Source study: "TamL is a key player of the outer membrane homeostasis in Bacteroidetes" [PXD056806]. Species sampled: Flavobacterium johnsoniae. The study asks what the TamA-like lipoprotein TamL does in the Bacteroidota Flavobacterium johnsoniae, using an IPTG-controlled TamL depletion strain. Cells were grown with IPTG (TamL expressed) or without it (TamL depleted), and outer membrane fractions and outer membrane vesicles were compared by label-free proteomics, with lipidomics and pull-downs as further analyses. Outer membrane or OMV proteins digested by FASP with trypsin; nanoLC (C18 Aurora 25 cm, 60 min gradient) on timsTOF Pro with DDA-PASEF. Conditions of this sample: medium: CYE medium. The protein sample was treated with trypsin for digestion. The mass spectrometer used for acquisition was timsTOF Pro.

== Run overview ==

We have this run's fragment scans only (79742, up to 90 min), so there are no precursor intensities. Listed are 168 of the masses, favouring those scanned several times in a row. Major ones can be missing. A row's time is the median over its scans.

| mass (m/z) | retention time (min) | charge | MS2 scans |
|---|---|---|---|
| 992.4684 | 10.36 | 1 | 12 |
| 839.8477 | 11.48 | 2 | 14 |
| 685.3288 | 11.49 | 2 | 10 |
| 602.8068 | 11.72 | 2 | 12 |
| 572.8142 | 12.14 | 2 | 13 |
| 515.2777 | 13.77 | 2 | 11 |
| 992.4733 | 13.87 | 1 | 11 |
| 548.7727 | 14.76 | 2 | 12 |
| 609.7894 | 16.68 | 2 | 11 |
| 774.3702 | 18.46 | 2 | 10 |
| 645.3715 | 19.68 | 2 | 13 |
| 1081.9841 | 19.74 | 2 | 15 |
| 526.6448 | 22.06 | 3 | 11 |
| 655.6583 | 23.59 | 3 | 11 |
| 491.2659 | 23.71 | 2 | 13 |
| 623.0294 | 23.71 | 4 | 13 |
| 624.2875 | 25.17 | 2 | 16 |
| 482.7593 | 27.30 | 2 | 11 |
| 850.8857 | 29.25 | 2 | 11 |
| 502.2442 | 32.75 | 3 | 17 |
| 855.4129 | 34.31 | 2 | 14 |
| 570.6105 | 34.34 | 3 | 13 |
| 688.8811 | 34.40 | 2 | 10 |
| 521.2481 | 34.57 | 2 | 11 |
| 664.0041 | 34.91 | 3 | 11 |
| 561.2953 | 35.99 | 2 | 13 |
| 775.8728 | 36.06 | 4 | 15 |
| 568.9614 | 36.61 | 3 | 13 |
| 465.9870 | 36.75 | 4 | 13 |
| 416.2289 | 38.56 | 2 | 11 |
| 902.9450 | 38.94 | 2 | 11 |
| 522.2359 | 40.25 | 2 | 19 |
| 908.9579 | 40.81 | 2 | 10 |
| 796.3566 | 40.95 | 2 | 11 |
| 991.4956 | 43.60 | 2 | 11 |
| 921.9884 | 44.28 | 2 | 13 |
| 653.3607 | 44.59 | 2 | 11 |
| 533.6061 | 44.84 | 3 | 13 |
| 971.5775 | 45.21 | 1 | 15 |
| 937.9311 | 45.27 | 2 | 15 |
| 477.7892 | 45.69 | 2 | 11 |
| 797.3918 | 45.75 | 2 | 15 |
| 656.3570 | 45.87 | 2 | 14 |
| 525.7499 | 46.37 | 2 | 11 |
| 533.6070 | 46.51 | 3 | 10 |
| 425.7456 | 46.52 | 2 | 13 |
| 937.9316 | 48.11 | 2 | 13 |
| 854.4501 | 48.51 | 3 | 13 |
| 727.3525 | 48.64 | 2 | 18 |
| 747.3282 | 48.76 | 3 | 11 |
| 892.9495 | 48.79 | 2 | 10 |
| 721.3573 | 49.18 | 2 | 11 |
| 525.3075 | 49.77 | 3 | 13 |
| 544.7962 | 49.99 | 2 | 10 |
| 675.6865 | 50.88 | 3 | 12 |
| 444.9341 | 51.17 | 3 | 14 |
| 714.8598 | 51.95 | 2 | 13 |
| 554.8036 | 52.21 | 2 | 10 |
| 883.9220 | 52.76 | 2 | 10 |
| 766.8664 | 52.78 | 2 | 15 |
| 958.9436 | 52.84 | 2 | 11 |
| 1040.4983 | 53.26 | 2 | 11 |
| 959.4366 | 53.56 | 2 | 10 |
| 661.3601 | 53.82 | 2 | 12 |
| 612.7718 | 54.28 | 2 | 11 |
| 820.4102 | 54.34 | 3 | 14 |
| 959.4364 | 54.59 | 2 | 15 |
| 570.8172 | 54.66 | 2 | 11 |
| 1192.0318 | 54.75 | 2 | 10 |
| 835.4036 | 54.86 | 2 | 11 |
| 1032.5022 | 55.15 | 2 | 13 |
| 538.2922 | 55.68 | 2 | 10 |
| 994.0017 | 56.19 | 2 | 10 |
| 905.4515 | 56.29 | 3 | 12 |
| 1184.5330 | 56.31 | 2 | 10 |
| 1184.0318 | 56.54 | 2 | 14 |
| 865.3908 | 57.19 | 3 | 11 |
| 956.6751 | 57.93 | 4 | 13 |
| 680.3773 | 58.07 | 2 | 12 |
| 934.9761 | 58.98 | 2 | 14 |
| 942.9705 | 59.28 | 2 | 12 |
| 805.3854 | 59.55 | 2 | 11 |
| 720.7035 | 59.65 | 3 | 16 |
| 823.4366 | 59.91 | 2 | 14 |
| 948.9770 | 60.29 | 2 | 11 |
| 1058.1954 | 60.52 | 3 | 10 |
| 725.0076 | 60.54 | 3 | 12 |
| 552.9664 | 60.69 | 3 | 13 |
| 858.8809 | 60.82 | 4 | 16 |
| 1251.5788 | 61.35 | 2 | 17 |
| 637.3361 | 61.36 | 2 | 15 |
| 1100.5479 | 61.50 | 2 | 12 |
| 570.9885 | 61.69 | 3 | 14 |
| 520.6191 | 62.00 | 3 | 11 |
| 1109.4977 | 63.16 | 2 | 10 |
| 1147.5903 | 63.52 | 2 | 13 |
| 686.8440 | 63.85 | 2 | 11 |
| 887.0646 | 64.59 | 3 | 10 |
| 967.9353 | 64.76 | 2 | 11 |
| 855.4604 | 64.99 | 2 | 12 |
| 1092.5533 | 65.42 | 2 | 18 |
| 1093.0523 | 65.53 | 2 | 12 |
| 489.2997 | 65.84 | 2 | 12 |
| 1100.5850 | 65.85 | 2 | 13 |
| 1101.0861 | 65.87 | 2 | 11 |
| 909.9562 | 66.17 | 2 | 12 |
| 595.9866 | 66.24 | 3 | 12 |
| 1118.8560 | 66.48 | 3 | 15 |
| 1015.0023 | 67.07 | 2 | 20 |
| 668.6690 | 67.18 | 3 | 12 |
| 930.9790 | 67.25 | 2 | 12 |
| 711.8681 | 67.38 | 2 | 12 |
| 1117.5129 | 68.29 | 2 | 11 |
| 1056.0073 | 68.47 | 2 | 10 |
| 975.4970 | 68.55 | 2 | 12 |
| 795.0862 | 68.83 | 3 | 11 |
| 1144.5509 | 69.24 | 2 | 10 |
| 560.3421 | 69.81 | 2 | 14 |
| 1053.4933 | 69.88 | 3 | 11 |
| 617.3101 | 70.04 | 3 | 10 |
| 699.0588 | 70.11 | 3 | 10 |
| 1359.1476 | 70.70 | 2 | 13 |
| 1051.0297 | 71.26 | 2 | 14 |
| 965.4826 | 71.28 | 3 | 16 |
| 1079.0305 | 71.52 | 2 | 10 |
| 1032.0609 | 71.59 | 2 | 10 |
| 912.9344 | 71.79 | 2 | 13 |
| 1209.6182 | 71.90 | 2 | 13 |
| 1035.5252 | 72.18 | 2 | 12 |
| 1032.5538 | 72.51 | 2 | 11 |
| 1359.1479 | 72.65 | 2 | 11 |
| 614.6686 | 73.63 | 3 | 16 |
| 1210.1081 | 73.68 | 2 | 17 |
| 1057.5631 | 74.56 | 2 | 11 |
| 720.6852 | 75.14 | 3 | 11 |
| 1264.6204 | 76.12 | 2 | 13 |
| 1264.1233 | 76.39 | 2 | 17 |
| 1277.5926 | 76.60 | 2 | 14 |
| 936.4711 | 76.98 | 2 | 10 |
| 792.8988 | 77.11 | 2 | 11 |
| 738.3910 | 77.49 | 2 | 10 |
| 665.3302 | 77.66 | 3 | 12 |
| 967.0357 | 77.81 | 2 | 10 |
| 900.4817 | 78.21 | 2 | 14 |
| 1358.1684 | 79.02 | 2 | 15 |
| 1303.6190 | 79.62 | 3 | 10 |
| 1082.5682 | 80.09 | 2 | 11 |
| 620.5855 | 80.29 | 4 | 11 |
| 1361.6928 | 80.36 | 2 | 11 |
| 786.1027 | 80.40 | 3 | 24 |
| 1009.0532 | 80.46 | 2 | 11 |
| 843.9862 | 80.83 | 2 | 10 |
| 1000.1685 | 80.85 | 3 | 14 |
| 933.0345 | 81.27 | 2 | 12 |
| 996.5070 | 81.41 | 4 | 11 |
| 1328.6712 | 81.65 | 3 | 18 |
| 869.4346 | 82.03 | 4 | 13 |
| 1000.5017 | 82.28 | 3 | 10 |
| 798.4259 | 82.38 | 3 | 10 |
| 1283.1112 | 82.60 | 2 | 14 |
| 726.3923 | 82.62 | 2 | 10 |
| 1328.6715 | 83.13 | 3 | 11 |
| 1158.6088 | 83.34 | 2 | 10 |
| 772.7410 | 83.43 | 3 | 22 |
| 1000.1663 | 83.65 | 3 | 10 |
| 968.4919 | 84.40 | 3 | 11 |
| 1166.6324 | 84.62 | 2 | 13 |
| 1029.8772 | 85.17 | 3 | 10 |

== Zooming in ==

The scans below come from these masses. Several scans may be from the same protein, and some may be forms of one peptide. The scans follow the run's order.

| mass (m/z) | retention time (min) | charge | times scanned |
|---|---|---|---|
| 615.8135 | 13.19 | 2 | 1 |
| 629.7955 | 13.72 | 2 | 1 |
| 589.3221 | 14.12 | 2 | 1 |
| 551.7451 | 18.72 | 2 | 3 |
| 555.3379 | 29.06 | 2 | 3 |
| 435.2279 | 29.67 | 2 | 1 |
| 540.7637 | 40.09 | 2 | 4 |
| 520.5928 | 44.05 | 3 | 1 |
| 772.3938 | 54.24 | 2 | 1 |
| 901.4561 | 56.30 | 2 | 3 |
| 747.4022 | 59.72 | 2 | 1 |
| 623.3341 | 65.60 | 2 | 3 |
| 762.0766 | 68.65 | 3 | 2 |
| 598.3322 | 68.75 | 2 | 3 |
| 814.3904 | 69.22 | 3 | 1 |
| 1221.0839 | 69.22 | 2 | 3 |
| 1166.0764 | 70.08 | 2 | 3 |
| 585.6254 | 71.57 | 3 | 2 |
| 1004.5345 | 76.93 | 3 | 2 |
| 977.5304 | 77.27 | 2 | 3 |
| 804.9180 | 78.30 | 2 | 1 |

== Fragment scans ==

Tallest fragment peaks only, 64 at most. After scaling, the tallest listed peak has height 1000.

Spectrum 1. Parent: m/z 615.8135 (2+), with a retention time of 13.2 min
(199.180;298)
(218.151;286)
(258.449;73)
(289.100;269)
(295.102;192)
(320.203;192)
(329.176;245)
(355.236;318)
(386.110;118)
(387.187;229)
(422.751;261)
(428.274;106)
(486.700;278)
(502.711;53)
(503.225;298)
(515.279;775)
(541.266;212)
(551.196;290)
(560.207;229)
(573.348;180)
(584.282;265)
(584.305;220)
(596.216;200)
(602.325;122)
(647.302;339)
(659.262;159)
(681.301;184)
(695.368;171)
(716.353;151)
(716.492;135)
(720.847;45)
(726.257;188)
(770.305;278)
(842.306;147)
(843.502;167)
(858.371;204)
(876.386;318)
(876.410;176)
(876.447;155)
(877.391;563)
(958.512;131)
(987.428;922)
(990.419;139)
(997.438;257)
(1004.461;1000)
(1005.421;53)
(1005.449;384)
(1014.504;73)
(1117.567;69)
Candidates, best first:
* IIQC(cam)NSPAEAK (0.99)
From: NADAR domain-containing protein (SAMN05444388_10962, A0A1M5RYX7)
Fragment assignments: 199.180 [a2], 218.151 [y2], 289.100 [internal QC(cam)], 329.176 [y3-H2O], 355.236 [b3], 515.279 [y5], 584.305 [y6-H2O], 602.325 [y6], 716.353 [b6], 858.371 [y8-H2O], 876.386 [y8], 987.428 [y9-NH3], 1004.461 [y9]

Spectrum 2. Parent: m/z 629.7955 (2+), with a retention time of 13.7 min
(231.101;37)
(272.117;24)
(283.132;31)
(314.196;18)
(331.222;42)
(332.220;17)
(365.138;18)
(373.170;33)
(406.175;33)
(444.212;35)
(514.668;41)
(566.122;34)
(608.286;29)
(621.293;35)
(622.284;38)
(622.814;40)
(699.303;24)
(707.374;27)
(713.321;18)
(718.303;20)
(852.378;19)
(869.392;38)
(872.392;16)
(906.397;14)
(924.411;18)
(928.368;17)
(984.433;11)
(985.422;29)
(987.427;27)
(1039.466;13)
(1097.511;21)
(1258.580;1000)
Candidates, best first:
* TGVDYYNDRR (0.90)
From: SusC-like TonB-dependent receptor (Fjoh_4500, A5FBC3)
Fragment assignments: 314.196 [y2-NH3], 331.222 [y2], 373.170 [b4], 621.293 [parent-NH3++], 699.303 [b6], 869.392 [y6-NH3], 928.368 [b8], 984.433 [y7-NH3], 1258.580 [parent]

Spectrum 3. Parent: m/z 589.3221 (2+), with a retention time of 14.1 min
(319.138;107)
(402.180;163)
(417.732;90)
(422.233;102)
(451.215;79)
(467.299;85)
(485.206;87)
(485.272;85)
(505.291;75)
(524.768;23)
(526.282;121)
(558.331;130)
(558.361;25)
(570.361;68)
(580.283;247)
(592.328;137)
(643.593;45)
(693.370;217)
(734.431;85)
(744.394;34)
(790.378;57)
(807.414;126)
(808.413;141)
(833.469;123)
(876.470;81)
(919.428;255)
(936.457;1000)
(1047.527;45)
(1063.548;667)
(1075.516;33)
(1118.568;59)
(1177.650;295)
Candidates, best first:
* IKENLYNQR (0.99)
From: Predicted acyltransferase (SAMN05444388_102573, A0A1M5JLK8)
Fragment assignments: 485.272 [b4], 580.283 [y4], 693.370 [y5], 744.394 [b6-NH3], 807.414 [y6], 919.428 [y7-NH3], 936.457 [y7], 1047.527 [y8-NH3]

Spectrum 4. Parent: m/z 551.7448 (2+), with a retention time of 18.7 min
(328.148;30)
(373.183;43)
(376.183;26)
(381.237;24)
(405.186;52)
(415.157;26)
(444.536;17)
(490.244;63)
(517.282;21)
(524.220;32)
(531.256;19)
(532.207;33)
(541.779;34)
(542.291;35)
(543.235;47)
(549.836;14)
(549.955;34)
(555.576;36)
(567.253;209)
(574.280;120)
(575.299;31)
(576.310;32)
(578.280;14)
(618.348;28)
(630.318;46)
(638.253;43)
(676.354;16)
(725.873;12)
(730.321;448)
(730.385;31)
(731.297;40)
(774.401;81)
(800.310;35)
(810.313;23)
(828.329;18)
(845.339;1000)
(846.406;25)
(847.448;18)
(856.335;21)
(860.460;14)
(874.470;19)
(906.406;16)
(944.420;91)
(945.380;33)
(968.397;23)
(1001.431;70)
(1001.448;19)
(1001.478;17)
Candidates, best first:
* TGVDYYNDR (0.99)
From: SusC-like TonB-dependent receptor (Fjoh_4500, A5FBC3)
Fragment assignments: 543.235 [parent-NH3++], 567.253 [y4], 730.321 [y5], 828.329 [y6-NH3], 845.339 [y6], 944.420 [y7], 1001.431 [y8]

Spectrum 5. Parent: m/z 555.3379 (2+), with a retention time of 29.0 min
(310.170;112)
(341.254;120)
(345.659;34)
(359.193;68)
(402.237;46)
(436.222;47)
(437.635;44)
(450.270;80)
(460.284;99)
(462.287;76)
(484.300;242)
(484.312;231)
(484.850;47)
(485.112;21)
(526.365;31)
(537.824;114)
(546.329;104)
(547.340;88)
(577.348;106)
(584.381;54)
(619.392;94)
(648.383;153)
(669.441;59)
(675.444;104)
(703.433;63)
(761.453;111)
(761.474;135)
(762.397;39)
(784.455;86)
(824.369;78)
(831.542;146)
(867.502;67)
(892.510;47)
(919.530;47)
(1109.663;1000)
Candidates, best first:
* AAHGVVLITTK (0.90)
From: SusC-like TonB-dependent receptor (Fjoh_4500, A5FBC3)
Fragment assignments: 436.222 [b5], 462.287 [y4], 484.300 [y9++], 546.329 [parent-H2O++], 648.383 [b7], 761.474 [b8], 1109.663 [parent]

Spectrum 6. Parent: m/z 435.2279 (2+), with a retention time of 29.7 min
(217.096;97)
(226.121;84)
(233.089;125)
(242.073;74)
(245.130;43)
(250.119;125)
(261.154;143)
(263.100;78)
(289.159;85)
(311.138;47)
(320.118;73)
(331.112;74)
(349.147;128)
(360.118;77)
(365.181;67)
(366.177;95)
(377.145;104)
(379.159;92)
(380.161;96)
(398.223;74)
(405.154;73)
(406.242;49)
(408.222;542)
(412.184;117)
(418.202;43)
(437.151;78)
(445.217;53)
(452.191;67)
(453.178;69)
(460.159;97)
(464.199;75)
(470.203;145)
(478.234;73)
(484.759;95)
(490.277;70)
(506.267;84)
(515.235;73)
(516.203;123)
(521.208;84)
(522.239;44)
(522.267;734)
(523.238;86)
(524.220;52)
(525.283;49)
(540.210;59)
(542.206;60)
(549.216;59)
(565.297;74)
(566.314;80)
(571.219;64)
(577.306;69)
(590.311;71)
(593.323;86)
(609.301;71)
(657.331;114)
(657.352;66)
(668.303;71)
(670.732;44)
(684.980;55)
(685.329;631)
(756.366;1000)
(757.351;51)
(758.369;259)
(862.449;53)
Candidates, best first:
* LAYNFNK (0.98)
From: SusC-like TonB-dependent receptor (Fjoh_4500, A5FBC3)
Fragment assignments: 261.154 [y2], 349.147 [internal AYN], 408.222 [y3], 522.267 [y4], 609.301 [b5], 668.303 [y5-NH3], 685.329 [y5], 756.366 [y6]

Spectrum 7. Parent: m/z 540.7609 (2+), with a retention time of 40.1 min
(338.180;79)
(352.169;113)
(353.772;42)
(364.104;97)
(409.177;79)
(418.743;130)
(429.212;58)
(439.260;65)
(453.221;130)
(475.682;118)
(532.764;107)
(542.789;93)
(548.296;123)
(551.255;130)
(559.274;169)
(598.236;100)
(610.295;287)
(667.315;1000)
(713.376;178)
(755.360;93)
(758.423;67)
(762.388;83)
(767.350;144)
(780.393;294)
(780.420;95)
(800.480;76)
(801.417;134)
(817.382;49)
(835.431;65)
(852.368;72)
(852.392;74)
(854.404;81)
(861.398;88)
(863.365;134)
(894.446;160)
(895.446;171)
Candidates, best first:
* WNIGANYSR (0.90)
From: SusC-like TonB-dependent receptor (Fjoh_4500, A5FBC3)
Fragment assignments: 453.221 [b4-H2O], 610.295 [y5], 667.315 [y6], 762.388 [y7-H2O], 780.393 [y7], 894.446 [y8], 895.446 [y8 M+1]

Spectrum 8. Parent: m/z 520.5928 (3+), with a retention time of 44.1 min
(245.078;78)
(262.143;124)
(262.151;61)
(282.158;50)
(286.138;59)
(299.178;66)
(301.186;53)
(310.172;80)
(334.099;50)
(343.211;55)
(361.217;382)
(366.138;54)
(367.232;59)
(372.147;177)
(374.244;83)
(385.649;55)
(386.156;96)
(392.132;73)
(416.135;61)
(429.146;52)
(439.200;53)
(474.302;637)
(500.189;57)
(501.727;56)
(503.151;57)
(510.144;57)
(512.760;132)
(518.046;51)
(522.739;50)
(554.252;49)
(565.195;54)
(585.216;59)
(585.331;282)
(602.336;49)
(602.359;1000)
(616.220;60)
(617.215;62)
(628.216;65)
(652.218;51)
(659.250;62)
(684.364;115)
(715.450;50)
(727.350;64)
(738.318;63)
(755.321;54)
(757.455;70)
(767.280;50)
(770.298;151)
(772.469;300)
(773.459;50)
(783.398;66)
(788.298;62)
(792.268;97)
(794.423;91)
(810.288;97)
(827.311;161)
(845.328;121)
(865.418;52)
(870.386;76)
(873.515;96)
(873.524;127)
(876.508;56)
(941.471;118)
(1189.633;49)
Candidates, best first:
* ADNADEATGIQIVSR (0.99)
From: Chaperonin GroEL (groEL, A5FIV1)
Fragment assignments: 245.078 [internal DE], 262.151 [y2], 343.211 [y3-H2O], 361.217 [y3], 372.147 [b4], 474.302 [y4], 585.331 [y5-NH3], 602.359 [y5], 616.220 [b6], 715.450 [y6], 770.298 [b8-H2O], 772.469 [y7], 788.298 [b8], 827.311 [b9-H2O], 845.328 [b9], 873.515 [y8]

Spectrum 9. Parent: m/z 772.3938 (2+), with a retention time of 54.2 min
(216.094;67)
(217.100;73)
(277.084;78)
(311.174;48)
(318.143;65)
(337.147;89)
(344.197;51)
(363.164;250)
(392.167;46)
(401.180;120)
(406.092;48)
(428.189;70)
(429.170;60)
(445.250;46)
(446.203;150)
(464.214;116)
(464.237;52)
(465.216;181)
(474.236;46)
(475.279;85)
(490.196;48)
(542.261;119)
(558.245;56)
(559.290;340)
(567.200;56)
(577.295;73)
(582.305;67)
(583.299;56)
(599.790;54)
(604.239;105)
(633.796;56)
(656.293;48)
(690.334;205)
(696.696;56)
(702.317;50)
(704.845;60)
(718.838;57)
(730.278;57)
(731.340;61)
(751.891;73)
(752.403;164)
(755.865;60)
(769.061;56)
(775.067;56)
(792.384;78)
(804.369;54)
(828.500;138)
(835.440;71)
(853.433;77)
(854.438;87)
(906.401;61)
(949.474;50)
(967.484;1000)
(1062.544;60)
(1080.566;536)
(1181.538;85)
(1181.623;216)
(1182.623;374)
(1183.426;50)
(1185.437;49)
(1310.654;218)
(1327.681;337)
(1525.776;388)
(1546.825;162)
Candidates, best first:
* TNFTINTNYQISK (0.99)
From: SusC-like TonB-dependent receptor (Fjoh_4500, A5FBC3)
Fragment assignments: 216.094 [b2], 363.164 [b3], 446.203 [b4-H2O], 464.214 [b4], 475.279 [y4], 559.290 [b5-H2O], 577.295 [b5], 582.305 [y10-H2O++], 752.403 [y6], 792.384 [b7], 835.440 [y7-H2O], 853.433 [y7], 949.474 [y8-H2O], 967.484 [y8], 1062.544 [y9-H2O], 1080.566 [y9], 1181.623 [y10], 1310.654 [b11]

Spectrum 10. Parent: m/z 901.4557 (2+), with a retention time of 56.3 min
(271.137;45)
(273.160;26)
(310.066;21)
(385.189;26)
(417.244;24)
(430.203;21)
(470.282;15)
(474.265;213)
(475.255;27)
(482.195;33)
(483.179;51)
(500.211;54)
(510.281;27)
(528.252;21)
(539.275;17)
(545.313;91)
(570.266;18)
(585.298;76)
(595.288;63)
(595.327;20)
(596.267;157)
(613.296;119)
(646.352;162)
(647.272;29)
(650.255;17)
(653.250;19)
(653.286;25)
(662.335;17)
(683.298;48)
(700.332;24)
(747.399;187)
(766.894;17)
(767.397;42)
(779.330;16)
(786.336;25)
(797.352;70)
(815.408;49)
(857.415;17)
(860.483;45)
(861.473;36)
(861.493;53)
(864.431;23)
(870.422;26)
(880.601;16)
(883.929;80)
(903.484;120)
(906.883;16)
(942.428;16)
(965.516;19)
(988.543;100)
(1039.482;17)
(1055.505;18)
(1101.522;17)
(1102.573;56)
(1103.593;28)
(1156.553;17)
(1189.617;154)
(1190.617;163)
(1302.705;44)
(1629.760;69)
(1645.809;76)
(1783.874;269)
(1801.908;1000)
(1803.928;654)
Candidates, best first:
* GVNNDISNQLTTAGELR (0.99)
From: Membrane protein involved in aromatic hydrocarbon degradation (Fjoh_4941, A5FA29)
Fragment assignments: 271.137 [b3], 385.189 [b4], 417.244 [y3], 474.265 [y4], 482.195 [b5-H2O], 483.179 [b5-NH3], 500.211 [b5], 545.313 [y5], 585.298 [a6], 595.288 [b6-H2O], 596.267 [b6-NH3], 613.296 [b6], 646.352 [y6], 683.298 [b7-NH3], 700.332 [b7], 747.399 [y7], 797.352 [b8-NH3], 860.483 [y8], 864.431 [y16-NH3++], 942.428 [b9], 988.543 [y9], 1055.505 [b10], 1102.573 [y10], 1156.553 [b11], 1189.617 [y11], 1190.617 [y11 M+1], 1302.705 [y12], 1645.809 [y15], 1801.908 [parent]

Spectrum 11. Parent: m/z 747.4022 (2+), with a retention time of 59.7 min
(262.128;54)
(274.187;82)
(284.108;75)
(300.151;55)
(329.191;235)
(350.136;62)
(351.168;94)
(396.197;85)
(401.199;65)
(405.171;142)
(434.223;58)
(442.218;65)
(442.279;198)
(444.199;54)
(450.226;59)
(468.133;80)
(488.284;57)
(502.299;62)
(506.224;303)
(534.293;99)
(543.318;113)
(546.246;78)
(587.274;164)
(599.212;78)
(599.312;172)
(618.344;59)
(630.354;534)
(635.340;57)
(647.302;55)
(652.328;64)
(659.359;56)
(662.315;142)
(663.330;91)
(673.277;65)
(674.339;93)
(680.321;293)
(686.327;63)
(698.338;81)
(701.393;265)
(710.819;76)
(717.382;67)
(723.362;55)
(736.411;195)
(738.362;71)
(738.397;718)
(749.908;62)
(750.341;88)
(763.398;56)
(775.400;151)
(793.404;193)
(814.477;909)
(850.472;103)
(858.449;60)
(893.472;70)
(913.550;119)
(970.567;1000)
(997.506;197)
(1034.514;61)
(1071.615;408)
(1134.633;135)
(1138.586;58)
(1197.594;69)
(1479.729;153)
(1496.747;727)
Candidates, best first:
* TGTYTGVLASTLPGR (0.99)
From: SusC-like TonB-dependent receptor (Fjoh_4500, A5FBC3)
Fragment assignments: 329.191 [y3], 405.171 [b4-H2O], 442.279 [y4], 506.224 [b5-H2O], 543.318 [y5], 630.354 [y6], 652.328 [a7], 659.359 [y13-H2O++], 662.315 [b7-H2O], 680.321 [b7], 701.393 [y7], 738.397 [parent-H2O++], 775.400 [b8-H2O], 793.404 [b8], 814.477 [y8], 913.550 [y9], 970.567 [y10], 1034.514 [b11-H2O], 1071.615 [y11]

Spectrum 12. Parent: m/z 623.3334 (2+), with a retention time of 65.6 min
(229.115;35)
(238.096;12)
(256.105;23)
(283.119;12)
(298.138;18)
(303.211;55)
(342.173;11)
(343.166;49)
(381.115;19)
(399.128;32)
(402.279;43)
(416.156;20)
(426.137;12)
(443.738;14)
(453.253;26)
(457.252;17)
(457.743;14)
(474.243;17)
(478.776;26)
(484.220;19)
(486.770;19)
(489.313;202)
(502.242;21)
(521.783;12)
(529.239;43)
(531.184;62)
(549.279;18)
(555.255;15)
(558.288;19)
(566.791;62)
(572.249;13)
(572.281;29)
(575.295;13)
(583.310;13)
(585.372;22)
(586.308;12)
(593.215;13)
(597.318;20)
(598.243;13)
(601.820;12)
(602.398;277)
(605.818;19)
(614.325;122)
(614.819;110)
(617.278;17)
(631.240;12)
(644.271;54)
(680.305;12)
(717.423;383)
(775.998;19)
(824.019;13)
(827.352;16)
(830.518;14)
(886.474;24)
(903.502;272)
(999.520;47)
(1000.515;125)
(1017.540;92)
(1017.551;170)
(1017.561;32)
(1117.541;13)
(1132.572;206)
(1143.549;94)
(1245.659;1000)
Candidates, best first: unknown

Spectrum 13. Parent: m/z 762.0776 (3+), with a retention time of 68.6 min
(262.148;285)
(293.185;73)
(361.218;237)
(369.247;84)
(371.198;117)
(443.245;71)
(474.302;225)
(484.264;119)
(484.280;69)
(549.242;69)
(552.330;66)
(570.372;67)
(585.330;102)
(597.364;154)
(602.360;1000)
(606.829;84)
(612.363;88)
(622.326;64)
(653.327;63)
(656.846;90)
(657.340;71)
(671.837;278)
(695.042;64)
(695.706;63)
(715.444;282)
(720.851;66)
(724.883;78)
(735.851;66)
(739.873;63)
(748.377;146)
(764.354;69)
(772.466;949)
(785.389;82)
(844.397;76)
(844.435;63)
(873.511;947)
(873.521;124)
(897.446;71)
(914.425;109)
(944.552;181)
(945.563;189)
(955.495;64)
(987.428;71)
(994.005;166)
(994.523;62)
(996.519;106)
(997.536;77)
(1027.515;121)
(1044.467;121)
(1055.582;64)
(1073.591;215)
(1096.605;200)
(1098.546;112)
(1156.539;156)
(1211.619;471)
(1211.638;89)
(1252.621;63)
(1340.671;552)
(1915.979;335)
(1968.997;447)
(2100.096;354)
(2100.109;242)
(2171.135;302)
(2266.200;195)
Compared with scan 8, this peptide measures about 724.45 Da heavier. Shared peaks include scan 8's y2, y3, y4, y5, y6, y7 and y8. Shifted by that mass: scan 8's b4 to 1096.605 (b11 here), b6 to 1340.671 (b13 here).
Candidates, best first:
* LALADLKADNADEATGIQIVSR (0.99)
From: Chaperonin GroEL (groEL, A5FIV1)
Fragment assignments: 262.148 [y2], 361.218 [y3], 369.247 [b4], 474.302 [y4], 484.280 [b5], 585.330 [y5-NH3], 597.364 [b6], 602.360 [y5], 715.444 [y6], 735.851 [y14-H2O++], 748.377 [b15-NH3++], 772.466 [y7], 785.389 [b16++], 844.435 [y16++], 873.511 [y8], 897.446 [b18-NH3++], 944.552 [y9], 945.563 [y9 M+1], 994.005 [y19++], 1055.582 [y10-H2O], 1073.591 [y10], 1096.605 [b11], 1211.619 [b12], 1340.671 [b13], 1915.979 [y18], 1968.997 [y19-H2O], 2100.096 [y20], 2171.135 [y21]

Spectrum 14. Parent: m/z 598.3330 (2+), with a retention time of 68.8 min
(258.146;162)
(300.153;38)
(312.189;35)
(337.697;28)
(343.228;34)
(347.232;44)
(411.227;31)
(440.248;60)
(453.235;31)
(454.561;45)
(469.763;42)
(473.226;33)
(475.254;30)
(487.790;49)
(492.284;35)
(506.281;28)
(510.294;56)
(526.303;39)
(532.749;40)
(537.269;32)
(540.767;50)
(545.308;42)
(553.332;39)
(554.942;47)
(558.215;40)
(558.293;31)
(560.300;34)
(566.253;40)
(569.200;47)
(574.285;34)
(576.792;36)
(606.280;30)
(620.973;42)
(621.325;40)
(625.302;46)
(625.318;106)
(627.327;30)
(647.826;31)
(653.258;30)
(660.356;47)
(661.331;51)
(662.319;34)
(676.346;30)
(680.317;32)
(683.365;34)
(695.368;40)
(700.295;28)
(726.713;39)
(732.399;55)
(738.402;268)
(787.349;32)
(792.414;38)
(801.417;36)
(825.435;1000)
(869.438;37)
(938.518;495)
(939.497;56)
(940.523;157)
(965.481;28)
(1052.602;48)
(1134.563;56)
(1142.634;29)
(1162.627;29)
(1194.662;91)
Candidates, best first:
* SGLISLDYSIK (0.99)
From: Membrane protein involved in aromatic hydrocarbon degradation (Fjoh_4941, A5FA29)
Fragment assignments: 258.146 [b3], 347.232 [y3], 440.248 [b5-H2O], 469.763 [y8++], 492.284 [y4-H2O], 510.294 [y4], 526.303 [y9++], 553.332 [b6-H2O], 625.318 [y5], 738.402 [y6], 825.435 [y7], 938.518 [y8]

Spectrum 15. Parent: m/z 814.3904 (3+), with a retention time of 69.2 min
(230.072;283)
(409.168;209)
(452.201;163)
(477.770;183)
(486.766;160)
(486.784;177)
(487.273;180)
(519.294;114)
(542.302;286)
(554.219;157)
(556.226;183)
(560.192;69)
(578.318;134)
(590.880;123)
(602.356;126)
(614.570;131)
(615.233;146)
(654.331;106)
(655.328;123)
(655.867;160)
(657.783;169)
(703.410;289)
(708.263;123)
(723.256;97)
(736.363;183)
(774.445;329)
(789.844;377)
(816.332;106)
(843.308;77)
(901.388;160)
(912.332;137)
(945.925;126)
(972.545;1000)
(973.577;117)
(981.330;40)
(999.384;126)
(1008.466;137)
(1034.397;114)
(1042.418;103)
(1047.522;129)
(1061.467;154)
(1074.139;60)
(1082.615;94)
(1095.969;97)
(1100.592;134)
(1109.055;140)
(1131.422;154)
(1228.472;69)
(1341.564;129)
Candidates, best first:
* SSSFYEDNSNPLQPTATISNLR (0.90)
From: Membrane protein involved in aromatic hydrocarbon degradation (Fjoh_4941, A5FA29)
Fragment assignments: 409.168 [b4], 477.770 [y9-H2O++], 486.784 [y9++], 542.302 [y10-NH3++], 554.219 [b5-H2O], 602.356 [y5], 655.867 [y12++], 703.410 [y6], 774.445 [y7], 912.332 [b8-H2O], 972.545 [y9], 999.384 [b9-H2O], 1082.615 [y10-H2O], 1100.592 [y10], 1131.422 [b10], 1228.472 [b11], 1341.564 [b12]

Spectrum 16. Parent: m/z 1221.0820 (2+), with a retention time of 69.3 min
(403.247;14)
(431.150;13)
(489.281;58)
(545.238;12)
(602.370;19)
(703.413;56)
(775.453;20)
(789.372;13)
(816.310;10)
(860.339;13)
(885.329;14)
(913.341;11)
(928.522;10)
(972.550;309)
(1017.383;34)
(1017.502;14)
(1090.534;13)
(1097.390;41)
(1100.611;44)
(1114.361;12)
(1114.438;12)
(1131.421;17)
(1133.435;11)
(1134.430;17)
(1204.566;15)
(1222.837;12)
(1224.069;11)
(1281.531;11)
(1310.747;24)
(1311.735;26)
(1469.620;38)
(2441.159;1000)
The same neutral mass as scan 15, at another charge and at about the same time. Recurring here: scan 15's b10, y5, y6, y9 and y10.
Candidates, best first:
* SSSFYEDNSNPLQPTATISNLR (0.90)
From: Membrane protein involved in aromatic hydrocarbon degradation (Fjoh_4941, A5FA29)
Fragment assignments: 489.281 [y4], 602.370 [y5], 703.413 [y6], 816.310 [b7], 972.550 [y9], 1017.383 [b9], 1090.534 [y19++], 1100.611 [y10], 1131.421 [b10], 1310.747 [y12], 1469.620 [b13], 2441.159 [parent]

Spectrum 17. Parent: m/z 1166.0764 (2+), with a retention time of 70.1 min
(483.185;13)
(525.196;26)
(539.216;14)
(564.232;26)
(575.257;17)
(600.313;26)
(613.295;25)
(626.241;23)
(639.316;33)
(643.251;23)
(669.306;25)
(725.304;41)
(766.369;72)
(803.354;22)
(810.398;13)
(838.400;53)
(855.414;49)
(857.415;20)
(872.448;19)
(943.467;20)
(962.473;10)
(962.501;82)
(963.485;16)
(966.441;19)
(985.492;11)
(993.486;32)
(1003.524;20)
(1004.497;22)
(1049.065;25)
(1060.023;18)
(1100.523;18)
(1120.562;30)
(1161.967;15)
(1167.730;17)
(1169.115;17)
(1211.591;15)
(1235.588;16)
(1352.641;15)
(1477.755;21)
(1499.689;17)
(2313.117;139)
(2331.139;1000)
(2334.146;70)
Candidates, best first:
* VNNN(deam)GIEIQLDGTPVQTENFK (0.45)
* VN(deam)NNGIEIQLDGTPVQTENFK (0.20)
* VNN(deam)NGIEIQLDGTPVQTENFK (0.20)
From: SusC-like TonB-dependent receptor (Fjoh_4500, A5FBC3)
Fragment assignments (top candidate): 483.185 [b5-NH3], 613.295 [b6], 725.304 [b7-NH3], 766.369 [y6], 838.400 [b8-NH3], 855.414 [b8], 962.501 [y8], 966.441 [b9-NH3], 993.486 [y18-H2O++], 1120.562 [y10], 1211.591 [b11], 1235.588 [y11], 1352.641 [b13-NH3], 2331.139 [parent]

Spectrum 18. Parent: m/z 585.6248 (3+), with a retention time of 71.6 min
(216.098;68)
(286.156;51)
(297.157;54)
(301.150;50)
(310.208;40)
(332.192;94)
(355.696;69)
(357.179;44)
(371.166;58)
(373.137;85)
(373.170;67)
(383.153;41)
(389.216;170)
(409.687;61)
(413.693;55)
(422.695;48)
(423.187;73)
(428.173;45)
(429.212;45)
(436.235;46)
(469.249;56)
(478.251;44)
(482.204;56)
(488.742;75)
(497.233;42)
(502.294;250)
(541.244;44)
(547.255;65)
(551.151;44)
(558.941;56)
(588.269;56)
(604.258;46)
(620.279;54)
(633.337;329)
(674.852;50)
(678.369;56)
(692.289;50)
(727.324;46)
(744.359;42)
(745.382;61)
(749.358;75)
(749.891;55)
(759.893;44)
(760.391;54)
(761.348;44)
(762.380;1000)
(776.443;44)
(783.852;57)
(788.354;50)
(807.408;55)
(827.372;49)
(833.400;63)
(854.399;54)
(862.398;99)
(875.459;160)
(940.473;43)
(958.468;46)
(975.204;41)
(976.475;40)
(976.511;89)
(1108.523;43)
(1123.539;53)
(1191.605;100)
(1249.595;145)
Candidates, best first:
* GYTLENTTIEMLGNAK (0.99)
From: Chaperonin GroEL (groEL, A5FIV1)
Fragment assignments: 216.098 [internal NT], 332.192 [y3], 357.179 [internal LEN], 389.216 [y4], 502.294 [y5], 633.337 [y6], 761.348 [b7-H2O], 762.380 [y7], 862.398 [b8-H2O], 875.459 [y8], 976.511 [y9], 1191.605 [y11]

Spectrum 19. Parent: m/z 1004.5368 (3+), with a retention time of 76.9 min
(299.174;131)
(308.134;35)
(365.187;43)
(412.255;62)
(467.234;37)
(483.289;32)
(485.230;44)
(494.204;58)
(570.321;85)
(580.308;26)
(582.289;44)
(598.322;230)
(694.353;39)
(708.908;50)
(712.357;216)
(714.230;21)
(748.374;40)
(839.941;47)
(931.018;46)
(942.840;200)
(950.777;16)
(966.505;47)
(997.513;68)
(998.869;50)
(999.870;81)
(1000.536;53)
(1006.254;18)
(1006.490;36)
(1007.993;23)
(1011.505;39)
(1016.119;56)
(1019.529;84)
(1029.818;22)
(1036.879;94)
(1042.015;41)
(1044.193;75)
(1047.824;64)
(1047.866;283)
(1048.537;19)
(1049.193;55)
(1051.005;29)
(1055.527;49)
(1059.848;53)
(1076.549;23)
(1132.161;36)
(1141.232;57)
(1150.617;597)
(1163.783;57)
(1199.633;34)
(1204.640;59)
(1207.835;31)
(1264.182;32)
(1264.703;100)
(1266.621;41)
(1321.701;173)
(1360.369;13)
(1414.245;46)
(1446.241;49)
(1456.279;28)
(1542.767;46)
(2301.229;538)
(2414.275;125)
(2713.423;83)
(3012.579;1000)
Candidates, best first:
* NAIADLNPNDIETLTVLKGPNAAALYGSR (0.90)
From: SusC-like TonB-dependent receptor (Fjoh_4500, A5FBC3)
Fragment assignments: 299.174 [b3], 467.234 [b5-H2O], 485.230 [b5], 580.308 [b6-H2O], 598.322 [b6], 694.353 [b7-H2O], 708.908 [y14++], 712.357 [b7], 931.018 [y18++], 942.840 [y27+++], 998.869 [parent-NH3+++], 1019.529 [y10], 1076.549 [y11], 1150.617 [y22++], 1204.640 [y12], 1264.182 [y24++], 1321.701 [y25++], 2414.275 [y23], 2713.423 [y26]

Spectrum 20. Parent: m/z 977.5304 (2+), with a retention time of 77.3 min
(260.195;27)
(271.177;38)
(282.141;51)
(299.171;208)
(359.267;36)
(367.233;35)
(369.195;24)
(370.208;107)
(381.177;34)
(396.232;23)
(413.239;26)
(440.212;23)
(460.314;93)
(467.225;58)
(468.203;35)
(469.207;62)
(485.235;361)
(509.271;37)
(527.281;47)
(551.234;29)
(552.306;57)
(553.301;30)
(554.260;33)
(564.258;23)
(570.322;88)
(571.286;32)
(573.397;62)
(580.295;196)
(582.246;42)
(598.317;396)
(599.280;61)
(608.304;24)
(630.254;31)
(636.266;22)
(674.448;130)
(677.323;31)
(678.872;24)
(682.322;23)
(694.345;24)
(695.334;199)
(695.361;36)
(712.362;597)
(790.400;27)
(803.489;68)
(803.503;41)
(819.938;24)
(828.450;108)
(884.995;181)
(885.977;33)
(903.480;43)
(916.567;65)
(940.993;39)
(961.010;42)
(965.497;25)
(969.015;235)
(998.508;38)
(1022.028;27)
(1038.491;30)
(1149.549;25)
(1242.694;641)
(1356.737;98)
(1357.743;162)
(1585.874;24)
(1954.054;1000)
Relative to scan 19, the neutral mass is about 1057.54 Da lighter. Recurring here: that scan's b3, b5, b6 and b7. Shifted by that mass: that scan's y23 to 1356.737 (y12 here).
Candidates, best first:
* NAIADLNPNDIETLTVLK (0.99)
From: SusC-like TonB-dependent receptor (Fjoh_4500, A5FBC3)
Fragment assignments: 260.195 [y2], 271.177 [a3], 282.141 [b3-NH3], 299.171 [b3], 359.267 [y3], 370.208 [b4], 413.239 [internal IADL], 440.212 [internal DLNP], 460.314 [y4], 467.225 [b5-H2O], 468.203 [b5-NH3], 485.235 [b5], 570.322 [a6], 573.397 [y5], 598.317 [b6], 674.448 [y6], 678.872 [y12++], 694.345 [b7-H2O], 695.334 [b7-NH3], 712.362 [b7], 803.489 [y7], 819.938 [y15-NH3++], 828.450 [y15++], 884.995 [y16++], 916.567 [y8], 969.015 [parent-NH3++], 1038.491 [b10], 1242.694 [y11], 1356.737 [y12], 1357.743 [y12 M+1], 1954.054 [parent]

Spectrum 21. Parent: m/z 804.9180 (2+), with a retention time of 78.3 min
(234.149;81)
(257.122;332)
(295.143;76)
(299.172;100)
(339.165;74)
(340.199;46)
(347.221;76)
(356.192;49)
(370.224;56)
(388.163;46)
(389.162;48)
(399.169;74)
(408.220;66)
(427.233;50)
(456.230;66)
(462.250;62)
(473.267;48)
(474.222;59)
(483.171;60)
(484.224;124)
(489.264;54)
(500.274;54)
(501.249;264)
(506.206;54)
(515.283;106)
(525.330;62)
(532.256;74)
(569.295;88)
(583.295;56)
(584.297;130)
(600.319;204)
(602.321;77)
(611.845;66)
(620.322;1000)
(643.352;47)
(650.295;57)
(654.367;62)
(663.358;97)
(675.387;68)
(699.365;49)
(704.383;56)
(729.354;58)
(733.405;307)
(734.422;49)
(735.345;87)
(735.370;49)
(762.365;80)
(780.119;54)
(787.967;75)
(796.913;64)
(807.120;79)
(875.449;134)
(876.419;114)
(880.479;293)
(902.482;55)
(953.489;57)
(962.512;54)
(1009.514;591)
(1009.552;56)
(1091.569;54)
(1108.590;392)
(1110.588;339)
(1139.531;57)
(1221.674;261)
Candidates, best first:
* ANAMLVEFLGTDLSK (0.99)
From: DNA polymerase III subunit delta (Fjoh_2918, A5FFT7)
Fragment assignments: 234.149 [y2], 257.122 [b3], 388.163 [b4], 462.250 [y4], 484.224 [b5-NH3], 501.249 [b5], 583.295 [b6-NH3], 600.319 [b6], 602.321 [y6-H2O], 620.322 [y6], 729.354 [b7], 733.405 [y7], 876.419 [b8], 880.479 [y8], 1009.514 [y9], 1091.569 [y10-NH3], 1108.590 [y10], 1221.674 [y11]

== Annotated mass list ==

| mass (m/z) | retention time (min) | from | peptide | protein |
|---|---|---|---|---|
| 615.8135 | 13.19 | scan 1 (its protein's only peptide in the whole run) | IIQC(cam)NSPAEAK | NADAR domain-containing protein (A0A1M5RYX7) (rests on one peptide) |
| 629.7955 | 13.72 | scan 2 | TGVDYYNDRR | SusC-like TonB-dependent receptor (A5FBC3) |
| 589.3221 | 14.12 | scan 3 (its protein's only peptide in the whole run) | IKENLYNQR | Predicted acyltransferase (A0A1M5JLK8) (rests on one peptide) |
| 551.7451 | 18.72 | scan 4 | TGVDYYNDR | SusC-like TonB-dependent receptor (A5FBC3) |
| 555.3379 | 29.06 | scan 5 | AAHGVVLITTK | SusC-like TonB-dependent receptor (A5FBC3) |
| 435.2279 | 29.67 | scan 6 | LAYNFNK | SusC-like TonB-dependent receptor (A5FBC3) |
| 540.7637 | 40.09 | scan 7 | WNIGANYSR | SusC-like TonB-dependent receptor (A5FBC3) |
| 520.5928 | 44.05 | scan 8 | ADNADEATGIQIVSR | groEL |
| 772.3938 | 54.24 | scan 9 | TNFTINTNYQISK | SusC-like TonB-dependent receptor (A5FBC3) |
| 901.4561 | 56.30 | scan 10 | GVNNDISNQLTTAGELR | Membrane protein involved in aromatic hydrocarbon degradation (A5FA29) |
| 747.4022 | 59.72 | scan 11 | TGTYTGVLASTLPGR | SusC-like TonB-dependent receptor (A5FBC3) |
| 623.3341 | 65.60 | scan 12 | unknown | - |
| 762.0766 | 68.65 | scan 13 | LALADLKADNADEATGIQIVSR | groEL |
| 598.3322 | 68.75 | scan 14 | SGLISLDYSIK | Membrane protein involved in aromatic hydrocarbon degradation (A5FA29) |
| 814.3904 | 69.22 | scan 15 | SSSFYEDNSNPLQPTATISNLR | Membrane protein involved in aromatic hydrocarbon degradation (A5FA29) |
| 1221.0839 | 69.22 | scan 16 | SSSFYEDNSNPLQPTATISNLR | Membrane protein involved in aromatic hydrocarbon degradation (A5FA29) |
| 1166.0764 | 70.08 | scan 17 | VNNN(deam)GIEIQLDGTPVQTENFK (site uncertain) | SusC-like TonB-dependent receptor (A5FBC3) |
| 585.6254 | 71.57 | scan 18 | GYTLENTTIEMLGNAK | groEL |
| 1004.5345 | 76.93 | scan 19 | NAIADLNPNDIETLTVLKGPNAAALYGSR | SusC-like TonB-dependent receptor (A5FBC3) |
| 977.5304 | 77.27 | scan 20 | NAIADLNPNDIETLTVLK | SusC-like TonB-dependent receptor (A5FBC3) |
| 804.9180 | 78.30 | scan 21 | ANAMLVEFLGTDLSK | DNA polymerase III subunit delta (A5FFT7) |

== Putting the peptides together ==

- Scans 2, 4, 5, 6, 7, 9, 11, 17, 19 and 20: 10 peptides of SusC-like TonB-dependent receptor (Fjoh_4500, A5FBC3). These scans cover residues 212-251, 382-394, 492-501, 757-786, 895-909 and 989-995 of its 1058 residues.
- Scans 8, 13 and 18: 3 peptides of Chaperonin GroEL (groEL, A5FIV1). These scans cover residues 306-321 and 424-445 of its 543 residues.
- Scans 10, 14, 15 and 16: 3 peptides of Membrane protein involved in aromatic hydrocarbon degradation (Fjoh_4941, A5FA29). These scans cover residues 254-275, 369-379 and 396-412 of its 501 residues.